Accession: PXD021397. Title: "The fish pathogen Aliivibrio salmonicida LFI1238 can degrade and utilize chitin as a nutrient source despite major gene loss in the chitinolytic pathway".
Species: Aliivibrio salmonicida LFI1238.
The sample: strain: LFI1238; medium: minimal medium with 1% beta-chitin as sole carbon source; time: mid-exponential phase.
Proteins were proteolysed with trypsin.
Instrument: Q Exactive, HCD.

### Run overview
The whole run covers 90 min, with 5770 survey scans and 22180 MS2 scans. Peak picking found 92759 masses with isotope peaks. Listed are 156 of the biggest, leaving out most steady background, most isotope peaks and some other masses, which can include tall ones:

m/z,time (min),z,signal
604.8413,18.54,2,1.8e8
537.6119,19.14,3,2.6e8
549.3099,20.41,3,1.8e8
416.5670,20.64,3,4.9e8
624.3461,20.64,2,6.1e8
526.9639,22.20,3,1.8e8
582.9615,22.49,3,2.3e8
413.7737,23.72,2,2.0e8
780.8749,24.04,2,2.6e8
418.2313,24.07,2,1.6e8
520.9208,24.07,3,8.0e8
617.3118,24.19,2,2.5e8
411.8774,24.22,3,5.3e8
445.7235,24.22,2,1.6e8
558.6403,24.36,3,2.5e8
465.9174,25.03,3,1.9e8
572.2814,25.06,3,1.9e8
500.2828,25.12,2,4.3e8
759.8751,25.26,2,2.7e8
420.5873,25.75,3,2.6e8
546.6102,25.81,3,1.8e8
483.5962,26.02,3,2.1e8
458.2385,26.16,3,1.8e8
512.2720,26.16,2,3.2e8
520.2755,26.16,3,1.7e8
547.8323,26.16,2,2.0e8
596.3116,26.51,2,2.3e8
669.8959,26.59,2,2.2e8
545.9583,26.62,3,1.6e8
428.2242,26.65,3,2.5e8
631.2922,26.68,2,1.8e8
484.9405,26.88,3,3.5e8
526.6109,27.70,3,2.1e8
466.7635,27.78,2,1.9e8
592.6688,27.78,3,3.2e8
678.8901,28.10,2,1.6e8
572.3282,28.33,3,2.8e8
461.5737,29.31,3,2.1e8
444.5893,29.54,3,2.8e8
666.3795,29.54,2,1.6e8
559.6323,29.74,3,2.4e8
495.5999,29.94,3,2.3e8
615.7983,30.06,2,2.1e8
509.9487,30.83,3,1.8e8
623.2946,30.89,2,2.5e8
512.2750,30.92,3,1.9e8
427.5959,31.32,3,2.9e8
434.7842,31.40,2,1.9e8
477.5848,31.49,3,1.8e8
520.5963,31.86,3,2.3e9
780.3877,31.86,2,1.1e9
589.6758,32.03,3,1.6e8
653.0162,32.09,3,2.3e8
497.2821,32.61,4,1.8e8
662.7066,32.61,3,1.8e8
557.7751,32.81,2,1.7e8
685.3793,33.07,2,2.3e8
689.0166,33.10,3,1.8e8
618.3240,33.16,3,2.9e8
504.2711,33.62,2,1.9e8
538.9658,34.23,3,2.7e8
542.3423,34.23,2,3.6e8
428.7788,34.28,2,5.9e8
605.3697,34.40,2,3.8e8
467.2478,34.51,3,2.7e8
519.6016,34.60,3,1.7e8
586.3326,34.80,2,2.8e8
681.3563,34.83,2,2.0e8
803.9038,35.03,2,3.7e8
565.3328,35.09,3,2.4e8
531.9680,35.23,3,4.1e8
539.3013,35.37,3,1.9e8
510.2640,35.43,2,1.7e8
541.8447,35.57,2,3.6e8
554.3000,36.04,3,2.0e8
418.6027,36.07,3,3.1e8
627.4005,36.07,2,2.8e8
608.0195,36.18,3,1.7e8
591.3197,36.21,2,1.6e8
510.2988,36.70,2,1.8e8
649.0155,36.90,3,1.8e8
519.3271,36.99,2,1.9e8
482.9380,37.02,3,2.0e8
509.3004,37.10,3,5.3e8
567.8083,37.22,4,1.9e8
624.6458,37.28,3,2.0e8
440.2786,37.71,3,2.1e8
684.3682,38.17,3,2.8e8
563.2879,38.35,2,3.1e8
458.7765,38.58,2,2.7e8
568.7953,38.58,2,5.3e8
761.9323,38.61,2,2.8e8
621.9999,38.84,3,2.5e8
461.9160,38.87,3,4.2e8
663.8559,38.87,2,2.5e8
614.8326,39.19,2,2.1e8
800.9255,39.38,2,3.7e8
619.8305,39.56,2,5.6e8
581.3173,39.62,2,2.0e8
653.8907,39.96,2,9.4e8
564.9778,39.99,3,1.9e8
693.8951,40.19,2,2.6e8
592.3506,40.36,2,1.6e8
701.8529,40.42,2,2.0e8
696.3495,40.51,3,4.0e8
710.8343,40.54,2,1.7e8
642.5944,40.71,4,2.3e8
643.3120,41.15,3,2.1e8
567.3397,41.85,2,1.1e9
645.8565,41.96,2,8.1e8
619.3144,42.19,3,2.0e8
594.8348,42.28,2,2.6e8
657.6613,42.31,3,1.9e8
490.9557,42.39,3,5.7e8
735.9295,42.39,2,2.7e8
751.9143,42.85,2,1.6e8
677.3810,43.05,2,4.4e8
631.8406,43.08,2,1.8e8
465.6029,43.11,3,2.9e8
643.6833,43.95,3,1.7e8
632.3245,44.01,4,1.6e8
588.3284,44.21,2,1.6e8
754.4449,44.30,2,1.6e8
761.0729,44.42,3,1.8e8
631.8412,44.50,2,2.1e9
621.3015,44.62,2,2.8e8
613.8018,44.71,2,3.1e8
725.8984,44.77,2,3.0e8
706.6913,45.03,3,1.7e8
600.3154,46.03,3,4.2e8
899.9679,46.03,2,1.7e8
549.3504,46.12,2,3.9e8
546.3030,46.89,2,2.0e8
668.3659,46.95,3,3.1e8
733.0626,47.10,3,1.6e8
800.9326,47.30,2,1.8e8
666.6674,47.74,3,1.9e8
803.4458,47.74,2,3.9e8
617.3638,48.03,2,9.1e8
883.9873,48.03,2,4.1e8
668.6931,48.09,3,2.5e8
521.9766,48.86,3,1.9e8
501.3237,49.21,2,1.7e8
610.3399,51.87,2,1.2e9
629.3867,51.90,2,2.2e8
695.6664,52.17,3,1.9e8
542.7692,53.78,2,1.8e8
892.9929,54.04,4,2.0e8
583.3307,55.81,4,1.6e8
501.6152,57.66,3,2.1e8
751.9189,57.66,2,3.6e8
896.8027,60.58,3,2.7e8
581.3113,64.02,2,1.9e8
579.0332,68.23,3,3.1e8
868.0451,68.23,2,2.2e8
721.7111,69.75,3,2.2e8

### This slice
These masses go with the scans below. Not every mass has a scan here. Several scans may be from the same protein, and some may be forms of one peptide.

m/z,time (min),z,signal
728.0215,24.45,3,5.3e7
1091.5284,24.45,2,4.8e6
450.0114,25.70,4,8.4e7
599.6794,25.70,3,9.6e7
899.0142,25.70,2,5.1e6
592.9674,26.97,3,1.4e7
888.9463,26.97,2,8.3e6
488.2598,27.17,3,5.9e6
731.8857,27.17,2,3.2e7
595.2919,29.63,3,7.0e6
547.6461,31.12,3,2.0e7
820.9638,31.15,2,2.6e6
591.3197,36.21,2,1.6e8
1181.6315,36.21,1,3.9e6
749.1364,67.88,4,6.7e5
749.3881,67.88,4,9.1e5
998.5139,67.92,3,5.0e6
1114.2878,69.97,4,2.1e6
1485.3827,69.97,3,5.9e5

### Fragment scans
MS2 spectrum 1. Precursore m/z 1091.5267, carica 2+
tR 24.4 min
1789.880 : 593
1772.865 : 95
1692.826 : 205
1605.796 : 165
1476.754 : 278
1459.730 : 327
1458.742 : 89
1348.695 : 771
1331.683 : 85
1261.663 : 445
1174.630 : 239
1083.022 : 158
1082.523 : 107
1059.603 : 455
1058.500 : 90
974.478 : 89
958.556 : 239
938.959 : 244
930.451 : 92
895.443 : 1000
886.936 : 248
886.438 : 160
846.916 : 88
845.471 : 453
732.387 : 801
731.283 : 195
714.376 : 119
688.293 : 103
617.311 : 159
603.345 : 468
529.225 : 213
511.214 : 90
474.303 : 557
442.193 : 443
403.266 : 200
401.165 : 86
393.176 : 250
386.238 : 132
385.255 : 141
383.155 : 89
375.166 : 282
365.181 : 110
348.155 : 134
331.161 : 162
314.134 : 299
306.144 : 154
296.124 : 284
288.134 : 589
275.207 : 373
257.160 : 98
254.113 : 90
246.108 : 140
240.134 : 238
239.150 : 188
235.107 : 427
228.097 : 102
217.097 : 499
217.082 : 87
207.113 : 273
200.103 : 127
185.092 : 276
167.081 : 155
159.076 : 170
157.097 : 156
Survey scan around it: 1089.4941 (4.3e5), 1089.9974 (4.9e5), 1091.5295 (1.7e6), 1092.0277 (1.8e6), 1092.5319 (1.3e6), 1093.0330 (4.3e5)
Best match: FSASPSEQSSDTLIEEAQKK 0.99
Protein: Outer membrane protein TolC (tolC, B6ELZ6)
Peaks accounted for:
- 275.207: y2
- 403.266: y3
- 474.303: y4
- 603.345: y5
- 732.387: y6
- 845.471: y7
- 958.556: y8
- 1059.603: y9
- 1174.630: y10
- 1261.663: y11
- 1348.695: y12
- 1476.754: y13
- 1605.796: y14
- 1692.826: y15
- 846.916: y15++
- 1789.880: y16
- 895.443: y16++
- 938.959: y17++
- 974.478: y18++
- 235.107: b2
- 306.144: b3
- 393.176: b4
- 385.255: y3-H2O
- 386.238: y3-NH3
- 714.376: y6-H2O
- 1458.742: y13-H2O
- 1459.730: y13-NH3
- 1772.865: y16-NH3
- 886.438: y16-H2O++
- 886.936: y16-NH3++
- 930.451: y17-NH3++
- 217.097: b2-H2O
- 288.134: b3-H2O
- 375.166: b4-H2O
- 688.293: b7-H2O
- 207.113: a2
- 365.181: a4
- 1082.523: prec-H2O++
- 1083.022: prec-NH3++
- 157.097: internal-SP-CO
- 159.076: internal-SA
- 167.081: internal-SP-H2O
- 185.092: internal-SP
- 200.103: internal-AQ
- 217.082: internal-SE
- 228.097: internal-SAS-H2O
- 246.108: internal-SAS
- 257.160: internal-QK
- 296.124: internal-PSE-H2O
- 314.134: internal-PSE
- 401.165: internal-SPSE
- 442.193: internal-PSEQ
- 529.225: internal-PSEQS

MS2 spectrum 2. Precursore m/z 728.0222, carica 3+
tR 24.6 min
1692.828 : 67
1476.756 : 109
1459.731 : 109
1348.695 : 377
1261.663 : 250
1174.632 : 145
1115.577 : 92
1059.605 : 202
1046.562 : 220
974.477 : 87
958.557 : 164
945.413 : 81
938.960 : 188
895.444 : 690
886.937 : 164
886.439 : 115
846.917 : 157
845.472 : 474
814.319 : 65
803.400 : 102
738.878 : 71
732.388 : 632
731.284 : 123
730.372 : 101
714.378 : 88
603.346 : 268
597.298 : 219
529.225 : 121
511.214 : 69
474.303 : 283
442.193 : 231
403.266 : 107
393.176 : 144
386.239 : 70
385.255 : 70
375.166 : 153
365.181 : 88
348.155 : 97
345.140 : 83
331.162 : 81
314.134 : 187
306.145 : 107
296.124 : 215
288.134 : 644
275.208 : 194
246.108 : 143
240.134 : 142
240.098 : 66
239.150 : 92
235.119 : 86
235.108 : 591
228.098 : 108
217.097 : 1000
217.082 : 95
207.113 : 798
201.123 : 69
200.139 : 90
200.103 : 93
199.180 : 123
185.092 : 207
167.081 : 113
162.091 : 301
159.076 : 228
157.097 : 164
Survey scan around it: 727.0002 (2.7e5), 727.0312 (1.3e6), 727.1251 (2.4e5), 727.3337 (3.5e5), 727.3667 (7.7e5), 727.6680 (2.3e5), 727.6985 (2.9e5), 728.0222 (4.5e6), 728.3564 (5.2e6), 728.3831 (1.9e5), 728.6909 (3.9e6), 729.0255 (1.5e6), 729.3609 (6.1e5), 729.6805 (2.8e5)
Same neutral mass as scan 1, at another charge and at about the same time. Shared peaks include scan 1's y11, y12, y13, y15, y15++, y16++, y17++ and y18++.
Best match: FSASPSEQSSDTLIEEAQKK 0.99
Protein: Outer membrane protein TolC (tolC, B6ELZ6)
Peaks accounted for:
- 275.208: y2
- 403.266: y3
- 474.303: y4
- 603.346: y5
- 732.388: y6
- 845.472: y7
- 958.557: y8
- 1059.605: y9
- 1174.632: y10
- 1261.663: y11
- 1348.695: y12
- 1476.756: y13
- 738.878: y13++
- 803.400: y14++
- 1692.828: y15
- 846.917: y15++
- 895.444: y16++
- 938.960: y17++
- 974.477: y18++
- 235.108: b2
- 306.145: b3
- 393.176: b4
- 385.255: y3-H2O
- 386.239: y3-NH3
- 714.378: y6-H2O
- 1459.731: y13-NH3
- 730.372: y13-NH3++
- 886.439: y16-H2O++
- 886.937: y16-NH3++
- 217.097: b2-H2O
- 288.134: b3-H2O
- 375.166: b4-H2O
- 207.113: a2
- 365.181: a4
- 157.097: internal-SP-CO
- 159.076: internal-SA
- 167.081: internal-SP-H2O
- 185.092: internal-SP
- 200.103: internal-AQ
- 217.082: internal-SE
- 228.098: internal-SAS-H2O
- 246.108: internal-SAS
- 296.124: internal-PSE-H2O
- 314.134: internal-PSE
- 345.140: internal-SEQ
- 442.193: internal-PSEQ
- 529.225: internal-PSEQS

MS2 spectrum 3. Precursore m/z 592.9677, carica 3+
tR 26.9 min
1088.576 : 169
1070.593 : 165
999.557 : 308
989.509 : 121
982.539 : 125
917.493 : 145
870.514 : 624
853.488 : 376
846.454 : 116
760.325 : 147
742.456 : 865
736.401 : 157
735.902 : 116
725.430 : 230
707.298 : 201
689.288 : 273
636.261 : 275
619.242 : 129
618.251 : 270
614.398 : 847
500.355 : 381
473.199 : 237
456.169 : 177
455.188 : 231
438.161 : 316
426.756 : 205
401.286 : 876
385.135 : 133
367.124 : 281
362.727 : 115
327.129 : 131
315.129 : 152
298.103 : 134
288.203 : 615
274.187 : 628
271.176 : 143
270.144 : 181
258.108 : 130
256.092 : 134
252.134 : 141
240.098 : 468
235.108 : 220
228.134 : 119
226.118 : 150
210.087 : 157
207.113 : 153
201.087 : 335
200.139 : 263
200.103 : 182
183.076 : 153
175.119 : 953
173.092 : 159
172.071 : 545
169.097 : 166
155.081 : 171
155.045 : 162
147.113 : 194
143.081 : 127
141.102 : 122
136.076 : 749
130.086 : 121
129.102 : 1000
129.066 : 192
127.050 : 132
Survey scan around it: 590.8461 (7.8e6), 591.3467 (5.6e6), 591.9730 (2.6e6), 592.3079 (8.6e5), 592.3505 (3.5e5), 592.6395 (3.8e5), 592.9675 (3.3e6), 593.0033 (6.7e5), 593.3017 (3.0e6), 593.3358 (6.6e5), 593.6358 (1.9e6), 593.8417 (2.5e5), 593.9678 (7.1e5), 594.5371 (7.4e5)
Best match: QADSAYAAEQQNVILR 0.99
Protein: Outer membrane protein TolC (tolC, B6ELZ6)
Peaks accounted for:
- 175.119: y1
- 288.203: y2
- 401.286: y3
- 500.355: y4
- 614.398: y5
- 742.456: y6
- 870.514: y7
- 999.557: y8
- 1070.593: y9
- 200.103: b2
- 315.129: b3
- 473.199: b5
- 636.261: b6
- 707.298: b7
- 271.176: y2-NH3
- 725.430: y6-NH3
- 853.488: y7-NH3
- 982.539: y8-NH3
- 183.076: b2-NH3
- 298.103: b3-NH3
- 385.135: b4-NH3
- 455.188: b5-H2O
- 456.169: b5-NH3
- 618.251: b6-H2O
- 689.288: b7-H2O
- 760.325: b8-H2O
- 143.081: internal-AA
- 173.092: internal-AE-CO
- 201.087: internal-AE
- 207.113: internal-AY-CO
- 235.108: internal-AY
- 240.098: internal-EQ-H2O
- 258.108: internal-EQ
- 136.076: imm(Y)

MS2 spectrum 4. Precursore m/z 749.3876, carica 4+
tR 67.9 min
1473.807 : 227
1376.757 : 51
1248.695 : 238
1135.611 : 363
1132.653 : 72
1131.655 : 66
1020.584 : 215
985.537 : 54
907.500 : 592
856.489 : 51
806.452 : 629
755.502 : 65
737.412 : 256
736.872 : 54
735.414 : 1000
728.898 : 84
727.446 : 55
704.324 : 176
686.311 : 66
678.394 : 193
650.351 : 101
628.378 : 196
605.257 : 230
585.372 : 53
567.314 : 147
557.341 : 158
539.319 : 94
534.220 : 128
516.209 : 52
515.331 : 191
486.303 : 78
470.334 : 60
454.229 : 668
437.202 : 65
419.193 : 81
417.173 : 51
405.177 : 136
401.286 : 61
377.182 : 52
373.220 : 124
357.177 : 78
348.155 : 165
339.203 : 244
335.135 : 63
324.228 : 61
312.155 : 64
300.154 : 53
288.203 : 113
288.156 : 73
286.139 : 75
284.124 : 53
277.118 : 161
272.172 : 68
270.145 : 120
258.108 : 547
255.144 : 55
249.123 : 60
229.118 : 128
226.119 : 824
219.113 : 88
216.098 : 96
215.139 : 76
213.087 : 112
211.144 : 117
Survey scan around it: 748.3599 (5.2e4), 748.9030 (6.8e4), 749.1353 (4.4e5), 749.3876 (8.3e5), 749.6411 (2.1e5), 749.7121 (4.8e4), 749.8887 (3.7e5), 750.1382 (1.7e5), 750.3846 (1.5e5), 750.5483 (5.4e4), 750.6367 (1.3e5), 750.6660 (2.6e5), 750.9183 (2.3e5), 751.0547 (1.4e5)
Best match: DAAFEAVNSSQSSLLPQIDLTAGYNILR isolated at M+1 0.98
Protein: Outer membrane protein TolC (tolC, B6ELZ6)
Peaks accounted for:
- 288.203: y2
- 401.286: y3
- 515.331: y4
- 678.394: y5
- 735.414: y6
- 806.452: y7
- 907.500: y8
- 1020.584: y9
- 1135.611: y10
- 1248.695: y11
- 1376.757: y12
- 1473.807: y13
- 737.412: y13++
- 258.108: b3
- 405.177: b4
- 534.220: b5
- 605.257: b6
- 704.324: b7
- 728.898: y13-NH3++
- 516.209: b5-H2O
- 686.311: b7-H2O
- 377.182: a4
- 211.144: internal-LP
- 215.139: internal-LT
- 216.098: internal-SQ
- 219.113: internal-AF
- 226.119: internal-PQ
- 229.118: internal-ID
- 249.123: internal-FE-CO
- 270.145: internal-SSL-H2O
- 277.118: internal-FE
- 288.156: internal-SSL
- 300.154: internal-EAV
- 324.228: internal-LLP
- 335.135: internal-GYN
- 339.203: internal-LPQ
- 348.155: internal-AFE
- 357.177: internal-QID
- 417.173: internal-NSSQ
- 419.193: internal-AAFE
- 454.229: internal-PQID
- 567.314: internal-PQIDL

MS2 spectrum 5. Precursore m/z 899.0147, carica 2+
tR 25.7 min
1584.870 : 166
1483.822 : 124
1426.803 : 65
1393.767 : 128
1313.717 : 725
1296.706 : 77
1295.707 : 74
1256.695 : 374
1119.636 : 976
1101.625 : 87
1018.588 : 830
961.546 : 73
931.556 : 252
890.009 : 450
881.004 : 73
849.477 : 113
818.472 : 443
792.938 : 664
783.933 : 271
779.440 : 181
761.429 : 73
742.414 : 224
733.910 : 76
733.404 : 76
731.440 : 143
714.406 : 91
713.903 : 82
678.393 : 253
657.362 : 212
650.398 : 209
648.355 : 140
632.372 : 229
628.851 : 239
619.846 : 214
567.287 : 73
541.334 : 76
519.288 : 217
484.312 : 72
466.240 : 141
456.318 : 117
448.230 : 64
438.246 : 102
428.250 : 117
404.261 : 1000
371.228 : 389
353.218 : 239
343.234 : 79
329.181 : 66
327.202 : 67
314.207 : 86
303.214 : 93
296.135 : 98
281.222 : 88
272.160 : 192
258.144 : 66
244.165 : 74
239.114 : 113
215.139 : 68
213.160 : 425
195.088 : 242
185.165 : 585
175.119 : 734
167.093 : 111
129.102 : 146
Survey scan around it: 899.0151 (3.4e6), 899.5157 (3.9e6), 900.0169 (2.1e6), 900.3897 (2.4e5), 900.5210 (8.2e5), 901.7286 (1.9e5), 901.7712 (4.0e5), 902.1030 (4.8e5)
Best match: VITGLGHTSLSVLDTKR 0.99
Protein: Outer membrane protein TolC (tolC, B6ELZ6)
Peaks accounted for:
- 175.119: y1
- 303.214: y2
- 404.261: y3
- 519.288: y4
- 632.372: y5
- 731.440: y6
- 818.472: y7
- 931.556: y8
- 1018.588: y9
- 1119.636: y10
- 1256.695: y11
- 628.851: y11++
- 1313.717: y12
- 657.362: y12++
- 1426.803: y13
- 713.903: y13++
- 1483.822: y14
- 742.414: y14++
- 1584.870: y15
- 792.938: y15++
- 849.477: y16++
- 213.160: b2
- 314.207: b3
- 371.228: b4
- 484.312: b5
- 541.334: b6
- 678.393: b7
- 779.440: b8
- 1393.767: b14
- 1101.625: y10-H2O
- 619.846: y11-H2O++
- 1295.707: y12-H2O
- 648.355: y12-H2O++
- 733.404: y14-H2O++
- 783.933: y15-H2O++
- 353.218: b4-H2O
- 761.429: b8-H2O
- 961.546: b10-H2O
- 185.165: a2
- 343.234: a4
- 456.318: a5
- 650.398: a7
- 890.009: prec-H2O++
- 167.093: internal-GH-CO
- 195.088: internal-GH
- 215.139: internal-IT
- 239.114: internal-HT
- 272.160: internal-ITG
- 296.135: internal-GHT
- 329.181: internal-TGLG
- 714.406: y13++ isotope
- 733.910: y14-H2O++ isotope
- 1296.706: y12-H2O isotope

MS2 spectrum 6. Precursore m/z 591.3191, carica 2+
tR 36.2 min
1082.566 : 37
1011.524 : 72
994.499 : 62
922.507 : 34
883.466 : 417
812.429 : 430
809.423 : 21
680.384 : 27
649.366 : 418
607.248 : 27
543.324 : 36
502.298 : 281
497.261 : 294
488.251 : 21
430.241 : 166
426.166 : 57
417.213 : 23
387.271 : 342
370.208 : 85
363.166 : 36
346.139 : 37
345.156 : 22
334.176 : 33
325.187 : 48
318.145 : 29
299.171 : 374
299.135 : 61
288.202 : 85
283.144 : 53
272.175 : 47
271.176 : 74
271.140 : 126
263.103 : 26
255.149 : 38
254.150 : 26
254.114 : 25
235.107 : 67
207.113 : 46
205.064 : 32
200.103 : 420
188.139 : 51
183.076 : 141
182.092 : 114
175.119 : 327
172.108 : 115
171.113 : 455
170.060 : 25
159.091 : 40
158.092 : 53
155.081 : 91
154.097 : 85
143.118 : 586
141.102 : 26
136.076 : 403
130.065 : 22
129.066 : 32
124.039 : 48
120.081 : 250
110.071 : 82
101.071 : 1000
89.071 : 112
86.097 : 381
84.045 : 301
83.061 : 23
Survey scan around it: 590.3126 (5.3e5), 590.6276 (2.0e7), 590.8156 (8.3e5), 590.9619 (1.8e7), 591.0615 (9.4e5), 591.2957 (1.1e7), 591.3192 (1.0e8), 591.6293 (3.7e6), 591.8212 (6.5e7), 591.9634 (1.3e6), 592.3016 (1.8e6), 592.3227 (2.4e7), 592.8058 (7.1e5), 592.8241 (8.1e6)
Best match: VAQAYFDVLR 0.99
Protein: Outer membrane protein TolC (tolC, B6ELZ6)
Peaks accounted for:
- 175.119: y1
- 288.202: y2
- 387.271: y3
- 502.298: y4
- 649.366: y5
- 325.187: y5++
- 812.429: y6
- 883.466: y7
- 1011.524: y8
- 1082.566: y9
- 171.113: b2
- 299.171: b3
- 370.208: b4
- 158.092: y1-NH3
- 994.499: y8-NH3
- 497.261: y8-H2O++
- 143.118: a2
- 271.176: a3
- 172.108: internal-AQ-CO
- 200.103: internal-AQ
- 207.113: internal-AY-CO
- 235.107: internal-AY
- 263.103: internal-FD
- 271.140: internal-AQA
- 363.166: internal-QAY
- 426.166: internal-YFD
- 84.045: imm(Q-NH3)
- 86.097: imm(L/I)
- 101.071: imm(Q)
- 120.081: imm(F)
- 136.076: imm(Y)
Probably mixed in: AGLGM[Oxidation]MDGVLEHIPSAR, 3+, precursor 590.63. Ions: b2 129.066, y4 430.241, y5 543.324, y6 680.384, y7 809.423, y8 922.507

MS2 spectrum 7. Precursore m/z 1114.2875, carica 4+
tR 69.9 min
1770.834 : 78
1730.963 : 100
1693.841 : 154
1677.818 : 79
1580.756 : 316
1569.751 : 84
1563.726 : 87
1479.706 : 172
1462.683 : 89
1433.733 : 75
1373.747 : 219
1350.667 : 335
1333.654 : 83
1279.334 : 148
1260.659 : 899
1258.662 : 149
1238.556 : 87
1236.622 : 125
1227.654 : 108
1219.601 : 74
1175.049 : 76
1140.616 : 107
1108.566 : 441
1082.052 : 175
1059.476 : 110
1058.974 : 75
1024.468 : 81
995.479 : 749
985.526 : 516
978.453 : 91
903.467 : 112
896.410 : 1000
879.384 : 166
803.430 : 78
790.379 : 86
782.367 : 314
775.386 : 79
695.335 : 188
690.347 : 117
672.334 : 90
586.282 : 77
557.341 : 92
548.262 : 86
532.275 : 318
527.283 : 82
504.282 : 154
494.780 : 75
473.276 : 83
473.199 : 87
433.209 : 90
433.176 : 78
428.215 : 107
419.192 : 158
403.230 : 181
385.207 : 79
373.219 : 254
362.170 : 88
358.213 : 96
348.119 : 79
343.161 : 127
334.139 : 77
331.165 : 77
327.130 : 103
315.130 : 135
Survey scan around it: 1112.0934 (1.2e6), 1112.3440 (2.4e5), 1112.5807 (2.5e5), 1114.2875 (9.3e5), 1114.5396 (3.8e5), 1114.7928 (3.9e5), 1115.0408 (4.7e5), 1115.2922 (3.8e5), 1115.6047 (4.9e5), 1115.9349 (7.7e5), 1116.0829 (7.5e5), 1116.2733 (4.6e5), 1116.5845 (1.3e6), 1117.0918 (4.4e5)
Best match: FDVGLSAITDVHDAQAEYDSVLANEVLTENQLVNSYEDLR isolated at M+1 0.65 or FDVGLSAITDVHDAQAEYDSVLAN[Deamidated]EVLTENQLVNSYEDLR 0.25
Deamidation and a 13C precursor both add about 1 Da.
Protein: Outer membrane protein TolC (tolC, B6ELZ6)
Peaks accounted for under the best match:
- 403.230: y3
- 695.335: y5
- 782.367: y6
- 896.410: y7
- 995.479: y8
- 1108.566: y9
- 1236.622: y10
- 1350.667: y11
- 1479.706: y12
- 1580.756: y13
- 1693.841: y14
- 362.170: b3
- 419.192: b4
- 532.275: b5
- 690.347: b7
- 803.430: b8
- 1569.751: b15
- 1024.468: b19++
- 879.384: y7-NH3
- 978.453: y8-NH3
- 1219.601: y10-NH3
- 1462.683: y12-NH3
- 1563.726: y13-NH3
- 672.334: b7-H2O
- 1058.974: b20-H2O++
- 1059.476: b20-NH3++
- 504.282: a5
- 315.130: internal-DAQ
- 343.161: internal-NEV
- 385.207: internal-DVGL
- 428.215: internal-LANE
- 473.199: internal-TENQ

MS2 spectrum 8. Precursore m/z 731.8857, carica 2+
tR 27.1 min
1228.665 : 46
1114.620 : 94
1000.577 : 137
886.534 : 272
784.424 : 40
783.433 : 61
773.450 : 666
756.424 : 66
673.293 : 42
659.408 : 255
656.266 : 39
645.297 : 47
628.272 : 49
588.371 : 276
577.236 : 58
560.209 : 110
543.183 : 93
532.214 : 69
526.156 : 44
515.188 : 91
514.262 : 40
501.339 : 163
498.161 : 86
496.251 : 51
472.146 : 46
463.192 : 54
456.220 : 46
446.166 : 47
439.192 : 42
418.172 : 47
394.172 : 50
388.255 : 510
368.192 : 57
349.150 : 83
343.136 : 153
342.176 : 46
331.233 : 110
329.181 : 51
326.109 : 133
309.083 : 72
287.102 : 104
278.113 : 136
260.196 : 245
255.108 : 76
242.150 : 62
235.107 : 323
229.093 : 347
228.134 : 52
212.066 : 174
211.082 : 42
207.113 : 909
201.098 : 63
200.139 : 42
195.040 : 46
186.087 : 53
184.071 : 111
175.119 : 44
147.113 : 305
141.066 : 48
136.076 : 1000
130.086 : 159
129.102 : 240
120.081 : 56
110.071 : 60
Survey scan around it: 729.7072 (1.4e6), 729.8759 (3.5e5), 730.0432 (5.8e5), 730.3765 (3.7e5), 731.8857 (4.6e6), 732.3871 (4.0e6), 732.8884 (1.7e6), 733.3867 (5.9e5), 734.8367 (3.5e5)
Best match: AYNNNINASIGALK 0.99
Protein: Outer membrane protein TolC (tolC, B6ELZ6)
Peaks accounted for:
- 147.113: y1
- 260.196: y2
- 331.233: y3
- 388.255: y4
- 501.339: y5
- 588.371: y6
- 659.408: y7
- 773.450: y8
- 886.534: y9
- 1000.577: y10
- 1114.620: y11
- 1228.665: y12
- 235.107: b2
- 349.150: b3
- 463.192: b4
- 577.236: b5
- 129.102: y1-H2O
- 130.086: y1-NH3
- 756.424: y8-NH3
- 446.166: b4-NH3
- 560.209: b5-NH3
- 673.293: b6-NH3
- 207.113: a2
- 186.087: internal-NA
- 200.139: internal-NI-CO
- 201.098: internal-NN-CO
- 228.134: internal-NI
- 229.093: internal-NN
- 242.150: internal-IGA
- 278.113: internal-YN
- 329.181: internal-ASIG
- 342.176: internal-NNI
- 343.136: internal-NNN
- 456.220: internal-NNNI
- 136.076: imm(Y)

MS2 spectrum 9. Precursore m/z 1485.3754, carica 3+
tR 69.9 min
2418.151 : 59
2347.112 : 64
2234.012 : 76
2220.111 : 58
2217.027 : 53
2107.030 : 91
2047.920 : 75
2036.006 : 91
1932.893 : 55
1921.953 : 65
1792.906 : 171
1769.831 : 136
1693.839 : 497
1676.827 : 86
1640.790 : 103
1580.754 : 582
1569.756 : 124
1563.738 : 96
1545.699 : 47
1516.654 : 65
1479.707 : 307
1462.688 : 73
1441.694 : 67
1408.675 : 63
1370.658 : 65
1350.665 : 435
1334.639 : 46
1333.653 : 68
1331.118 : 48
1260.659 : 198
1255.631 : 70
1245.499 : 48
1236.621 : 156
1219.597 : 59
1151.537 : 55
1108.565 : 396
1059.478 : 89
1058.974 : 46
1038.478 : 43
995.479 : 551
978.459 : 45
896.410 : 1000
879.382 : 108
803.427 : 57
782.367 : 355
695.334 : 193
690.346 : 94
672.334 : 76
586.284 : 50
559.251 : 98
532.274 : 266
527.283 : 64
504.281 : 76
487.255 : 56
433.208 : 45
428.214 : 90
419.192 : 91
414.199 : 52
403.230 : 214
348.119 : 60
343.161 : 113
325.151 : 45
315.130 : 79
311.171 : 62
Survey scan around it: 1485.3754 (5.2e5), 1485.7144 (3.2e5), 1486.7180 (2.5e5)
Best match: FDVGLSAITDVHDAQAEYDSVLANEVLTENQLVNSYEDLR isolated at M+1 0.90
Protein: Outer membrane protein TolC (tolC, B6ELZ6)
Peaks accounted for:
- 403.230: y3
- 695.334: y5
- 782.367: y6
- 896.410: y7
- 995.479: y8
- 1108.565: y9
- 1236.621: y10
- 1350.665: y11
- 1479.707: y12
- 1580.754: y13
- 1693.839: y14
- 1792.906: y15
- 1921.953: y16
- 2036.006: y17
- 2107.030: y18
- 2220.111: y19
- 419.192: b4
- 532.274: b5
- 690.346: b7
- 803.427: b8
- 1255.631: b12
- 1370.658: b13
- 1441.694: b14
- 1569.756: b15
- 1640.790: b16
- 1769.831: b17
- 1932.893: b18
- 2047.920: b19
- 2234.012: b21
- 2347.112: b22
- 2418.151: b23
- 1331.118: b25++
- 879.382: y7-NH3
- 978.459: y8-NH3
- 1219.597: y10-NH3
- 1462.688: y12-NH3
- 1563.738: y13-NH3
- 672.334: b7-H2O
- 1058.974: b20-H2O++
- 504.281: a5
- 315.130: internal-DAQ
- 325.151: internal-NEV-H2O
- 343.161: internal-NEV
- 414.199: internal-ANEV
- 428.214: internal-LANE
- 1059.478: b20-H2O++ isotope

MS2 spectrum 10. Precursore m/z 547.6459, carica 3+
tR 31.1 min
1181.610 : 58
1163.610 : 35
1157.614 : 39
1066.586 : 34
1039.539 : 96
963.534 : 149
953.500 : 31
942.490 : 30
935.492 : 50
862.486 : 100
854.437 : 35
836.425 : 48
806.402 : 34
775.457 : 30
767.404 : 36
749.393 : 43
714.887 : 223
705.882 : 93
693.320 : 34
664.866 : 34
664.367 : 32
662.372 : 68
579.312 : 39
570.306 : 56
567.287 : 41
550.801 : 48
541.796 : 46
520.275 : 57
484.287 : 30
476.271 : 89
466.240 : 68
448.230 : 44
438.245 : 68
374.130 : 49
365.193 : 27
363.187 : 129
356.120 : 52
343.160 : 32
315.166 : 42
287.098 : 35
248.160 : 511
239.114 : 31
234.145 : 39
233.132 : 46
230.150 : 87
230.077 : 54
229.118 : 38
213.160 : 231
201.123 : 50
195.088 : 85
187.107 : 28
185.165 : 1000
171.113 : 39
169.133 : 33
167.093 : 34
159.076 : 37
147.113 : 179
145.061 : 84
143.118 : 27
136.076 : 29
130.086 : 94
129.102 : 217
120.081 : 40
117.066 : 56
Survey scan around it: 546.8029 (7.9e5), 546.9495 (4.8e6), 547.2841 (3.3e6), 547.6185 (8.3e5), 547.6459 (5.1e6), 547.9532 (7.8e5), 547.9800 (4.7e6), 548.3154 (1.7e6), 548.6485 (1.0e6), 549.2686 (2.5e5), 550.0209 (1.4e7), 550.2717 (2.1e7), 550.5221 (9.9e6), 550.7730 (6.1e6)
Relative to scan 5, the neutral mass is about 156.10 Da lighter. Shared peaks include scan 5's b2. Shifted by that mass: that scan's y2 to 147.113 (y1 here), y3 to 248.160 (y2 here), y4 to 363.187 (y3 here), y5 to 476.271 (y4 here), y7 to 662.372 (y6 here).
Best match: VITGLGHTSLSVLDTK 0.99
Protein: Outer membrane protein TolC (tolC, B6ELZ6)
Peaks accounted for:
- 147.113: y1
- 248.160: y2
- 363.187: y3
- 476.271: y4
- 662.372: y6
- 775.457: y7
- 862.486: y8
- 963.534: y9
- 550.801: y10++
- 1157.614: y11
- 579.312: y11++
- 664.367: y13++
- 714.887: y14++
- 213.160: b2
- 1066.586: b11
- 129.102: y1-H2O
- 130.086: y1-NH3
- 230.150: y2-H2O
- 541.796: y10-H2O++
- 570.306: y11-H2O++
- 705.882: y14-H2O++
- 185.165: a2
- 143.118: internal-GL-CO
- 159.076: internal-TG
- 167.093: internal-GH-CO
- 171.113: internal-GL
- 187.107: internal-SV
- 195.088: internal-GH
- 201.123: internal-SL
- 229.118: internal-LD
- 239.114: internal-HT
- 365.193: internal-GLGH
- 664.866: y13++ isotope
Probably mixed in: SGGGDILPTELDHISK, 3+, precursor 546.95. Ions: b2 145.061, y2 234.145, b5 374.130, y4 484.287, y8 942.490, y9 1039.539

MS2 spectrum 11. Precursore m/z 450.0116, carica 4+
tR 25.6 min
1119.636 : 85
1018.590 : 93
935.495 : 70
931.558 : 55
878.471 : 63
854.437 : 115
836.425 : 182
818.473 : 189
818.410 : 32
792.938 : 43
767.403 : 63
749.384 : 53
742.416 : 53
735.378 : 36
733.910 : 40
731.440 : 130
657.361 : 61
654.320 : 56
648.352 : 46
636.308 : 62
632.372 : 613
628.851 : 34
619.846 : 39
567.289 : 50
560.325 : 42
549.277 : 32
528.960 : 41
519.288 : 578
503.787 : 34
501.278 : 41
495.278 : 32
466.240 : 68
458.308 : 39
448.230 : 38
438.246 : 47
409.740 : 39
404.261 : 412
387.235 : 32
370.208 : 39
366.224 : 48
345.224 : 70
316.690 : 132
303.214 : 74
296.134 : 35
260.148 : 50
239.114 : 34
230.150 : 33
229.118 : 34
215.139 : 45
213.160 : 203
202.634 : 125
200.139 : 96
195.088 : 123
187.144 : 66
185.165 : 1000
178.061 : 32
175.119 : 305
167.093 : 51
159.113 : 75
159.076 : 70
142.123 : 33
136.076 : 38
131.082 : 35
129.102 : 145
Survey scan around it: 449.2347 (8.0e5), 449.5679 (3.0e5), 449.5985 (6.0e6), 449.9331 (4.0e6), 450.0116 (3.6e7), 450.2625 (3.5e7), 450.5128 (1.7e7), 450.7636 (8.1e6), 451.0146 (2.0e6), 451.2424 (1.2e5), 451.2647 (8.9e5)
The same neutral mass as scan 5, in a different charge state and at about the same time. Recurring here: that scan's y7, y8, y9, y10, y11++, y12++, y14++ and y15++.
Best match: VITGLGHTSLSVLDTKR 0.99
Protein: Outer membrane protein TolC (tolC, B6ELZ6)
Peaks accounted for:
- 175.119: y1
- 303.214: y2
- 404.261: y3
- 202.634: y3++
- 519.288: y4
- 260.148: y4++
- 632.372: y5
- 316.690: y5++
- 731.440: y6
- 366.224: y6++
- 818.473: y7
- 409.740: y7++
- 931.558: y8
- 1018.590: y9
- 1119.636: y10
- 560.325: y10++
- 628.851: y11++
- 657.361: y12++
- 742.416: y14++
- 495.278: y14+++
- 792.938: y15++
- 528.960: y15+++
- 213.160: b2
- 387.235: y3-NH3
- 501.278: y4-H2O
- 619.846: y11-H2O++
- 648.352: y12-H2O++
- 185.165: a2
- 131.082: internal-TG-CO
- 159.076: internal-TG
- 167.093: internal-GH-CO
- 187.144: internal-IT-CO
- 195.088: internal-GH
- 215.139: internal-IT
- 229.118: internal-LD
- 230.150: internal-TK
- 239.114: internal-HT
- 296.134: internal-GHT

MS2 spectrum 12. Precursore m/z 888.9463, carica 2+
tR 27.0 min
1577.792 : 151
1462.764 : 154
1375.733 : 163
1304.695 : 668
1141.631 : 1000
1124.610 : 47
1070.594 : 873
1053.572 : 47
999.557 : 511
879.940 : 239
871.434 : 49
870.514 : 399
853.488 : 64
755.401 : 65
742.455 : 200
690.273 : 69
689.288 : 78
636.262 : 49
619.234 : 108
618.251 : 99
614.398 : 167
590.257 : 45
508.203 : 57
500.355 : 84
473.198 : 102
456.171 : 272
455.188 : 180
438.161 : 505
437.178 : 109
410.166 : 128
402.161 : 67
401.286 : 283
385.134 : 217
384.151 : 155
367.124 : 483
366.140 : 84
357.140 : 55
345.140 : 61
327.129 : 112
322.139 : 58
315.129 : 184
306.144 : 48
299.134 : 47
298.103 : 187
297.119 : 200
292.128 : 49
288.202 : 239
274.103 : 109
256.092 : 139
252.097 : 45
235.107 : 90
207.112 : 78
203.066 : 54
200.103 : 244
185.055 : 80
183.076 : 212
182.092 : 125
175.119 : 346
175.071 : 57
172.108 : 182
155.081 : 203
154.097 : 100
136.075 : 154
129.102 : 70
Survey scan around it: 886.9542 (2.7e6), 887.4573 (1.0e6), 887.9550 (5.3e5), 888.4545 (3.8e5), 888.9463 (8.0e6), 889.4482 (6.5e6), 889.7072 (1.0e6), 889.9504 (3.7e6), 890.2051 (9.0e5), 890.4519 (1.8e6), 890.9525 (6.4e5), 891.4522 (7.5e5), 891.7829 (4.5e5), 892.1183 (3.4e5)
The same neutral mass as scan 3, in a different charge state and at about the same time. Recurring here: scan 3's y2, y3, y4, y5, y6, y7, y8 and y9.
Best match: QADSAYAAEQQNVILR 0.99
Protein: Outer membrane protein TolC (tolC, B6ELZ6)
Peaks accounted for:
- 175.119: y1
- 288.202: y2
- 401.286: y3
- 500.355: y4
- 614.398: y5
- 742.455: y6
- 870.514: y7
- 999.557: y8
- 1070.594: y9
- 1141.631: y10
- 1304.695: y11
- 1375.733: y12
- 1462.764: y13
- 1577.792: y14
- 200.103: b2
- 315.129: b3
- 402.161: b4
- 473.198: b5
- 636.262: b6
- 853.488: y7-NH3
- 1053.572: y9-NH3
- 1124.610: y10-NH3
- 182.092: b2-H2O
- 183.076: b2-NH3
- 297.119: b3-H2O
- 298.103: b3-NH3
- 384.151: b4-H2O
- 385.134: b4-NH3
- 455.188: b5-H2O
- 456.171: b5-NH3
- 618.251: b6-H2O
- 619.234: b6-NH3
- 689.288: b7-H2O
- 690.273: b7-NH3
- 172.108: a2
- 879.940: prec-H2O++
- 175.071: internal-DS-CO
- 185.055: internal-DS-H2O
- 203.066: internal-DS
- 207.112: internal-AY-CO
- 235.107: internal-AY
- 256.092: internal-ADS-H2O
- 274.103: internal-ADS
- 306.144: internal-AYA
- 322.139: internal-SAY
- 345.140: internal-ADSA
- 136.075: imm(Y)

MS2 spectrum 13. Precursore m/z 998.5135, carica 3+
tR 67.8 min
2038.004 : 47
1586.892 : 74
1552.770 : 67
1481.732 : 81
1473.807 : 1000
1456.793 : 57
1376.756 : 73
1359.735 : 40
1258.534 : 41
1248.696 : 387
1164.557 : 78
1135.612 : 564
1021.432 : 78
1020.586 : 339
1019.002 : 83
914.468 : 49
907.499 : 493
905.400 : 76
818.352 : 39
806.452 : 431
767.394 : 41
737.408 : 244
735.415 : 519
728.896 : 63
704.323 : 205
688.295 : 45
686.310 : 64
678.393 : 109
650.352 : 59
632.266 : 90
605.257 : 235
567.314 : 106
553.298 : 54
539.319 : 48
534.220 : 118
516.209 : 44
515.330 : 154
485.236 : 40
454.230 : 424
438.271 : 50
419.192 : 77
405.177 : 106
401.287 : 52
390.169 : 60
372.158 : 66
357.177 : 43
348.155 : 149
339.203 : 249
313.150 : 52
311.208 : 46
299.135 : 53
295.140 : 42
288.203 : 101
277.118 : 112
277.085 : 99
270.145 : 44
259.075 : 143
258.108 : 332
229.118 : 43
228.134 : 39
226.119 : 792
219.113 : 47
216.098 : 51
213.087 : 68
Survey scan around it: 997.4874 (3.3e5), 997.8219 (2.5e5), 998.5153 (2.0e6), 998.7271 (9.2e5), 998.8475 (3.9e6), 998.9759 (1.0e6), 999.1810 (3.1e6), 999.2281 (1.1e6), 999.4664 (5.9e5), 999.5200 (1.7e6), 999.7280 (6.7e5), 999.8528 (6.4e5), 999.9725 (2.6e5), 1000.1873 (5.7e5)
Best match: DAAFEAVNSSQSSLLPQIDLTAGYNILR 0.99
Protein: Outer membrane protein TolC (tolC, B6ELZ6)
Peaks accounted for:
- 288.203: y2
- 401.287: y3
- 515.330: y4
- 678.393: y5
- 735.415: y6
- 806.452: y7
- 907.499: y8
- 1020.586: y9
- 1135.612: y10
- 1248.696: y11
- 1376.756: y12
- 1473.807: y13
- 737.408: y13++
- 1586.892: y14
- 258.108: b3
- 405.177: b4
- 534.220: b5
- 605.257: b6
- 704.323: b7
- 905.400: b9
- 1359.735: y12-NH3
- 1456.793: y13-NH3
- 728.896: y13-NH3++
- 516.209: b5-H2O
- 686.310: b7-H2O
- 216.098: internal-SQ
- 219.113: internal-AF
- 226.119: internal-PQ
- 228.134: internal-NI
- 229.118: internal-ID
- 277.118: internal-FE
- 339.203: internal-LPQ
- 348.155: internal-AFE
- 357.177: internal-QID
- 419.192: internal-AAFE
- 454.230: internal-PQID
- 567.314: internal-PQIDL

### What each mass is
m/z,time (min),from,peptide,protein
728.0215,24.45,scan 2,FSASPSEQSSDTLIEEAQKK,tolC
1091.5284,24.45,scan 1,FSASPSEQSSDTLIEEAQKK,tolC
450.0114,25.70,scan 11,VITGLGHTSLSVLDTKR,tolC
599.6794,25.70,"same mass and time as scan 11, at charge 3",VITGLGHTSLSVLDTKR,tolC
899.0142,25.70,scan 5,VITGLGHTSLSVLDTKR,tolC
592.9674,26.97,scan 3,QADSAYAAEQQNVILR,tolC
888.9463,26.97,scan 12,QADSAYAAEQQNVILR,tolC
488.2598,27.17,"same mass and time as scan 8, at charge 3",AYNNNINASIGALK,tolC
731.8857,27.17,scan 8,AYNNNINASIGALK,tolC
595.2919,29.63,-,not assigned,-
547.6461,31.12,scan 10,VITGLGHTSLSVLDTK,tolC
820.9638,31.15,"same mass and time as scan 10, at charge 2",VITGLGHTSLSVLDTK,tolC
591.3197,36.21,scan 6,VAQAYFDVLR,tolC
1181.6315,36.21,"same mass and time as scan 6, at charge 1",VAQAYFDVLR,tolC
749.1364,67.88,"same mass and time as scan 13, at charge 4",DAAFEAVNSSQSSLLPQIDLTAGYNILR,tolC
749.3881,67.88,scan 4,DAAFEAVNSSQSSLLPQIDLTAGYNILR isolated at M+1,tolC
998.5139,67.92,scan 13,DAAFEAVNSSQSSLLPQIDLTAGYNILR,tolC
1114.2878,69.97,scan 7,FDVGLSAITDVHDAQAEYDSVLANEVLTENQLVNSYEDLR isolated at M+1 (uncertain),tolC
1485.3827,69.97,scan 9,FDVGLSAITDVHDAQAEYDSVLANEVLTENQLVNSYEDLR isolated at M+1,tolC

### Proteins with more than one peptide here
- Scans 1, 2, 3, 4, 5, 6, 7, 8, 9, 10, 11, 12 and 13: 8 peptides of Outer membrane protein TolC (tolC, B6ELZ6). These scans cover residues 47-74, 113-138, 164-240 and 342-355 of its 441 residues.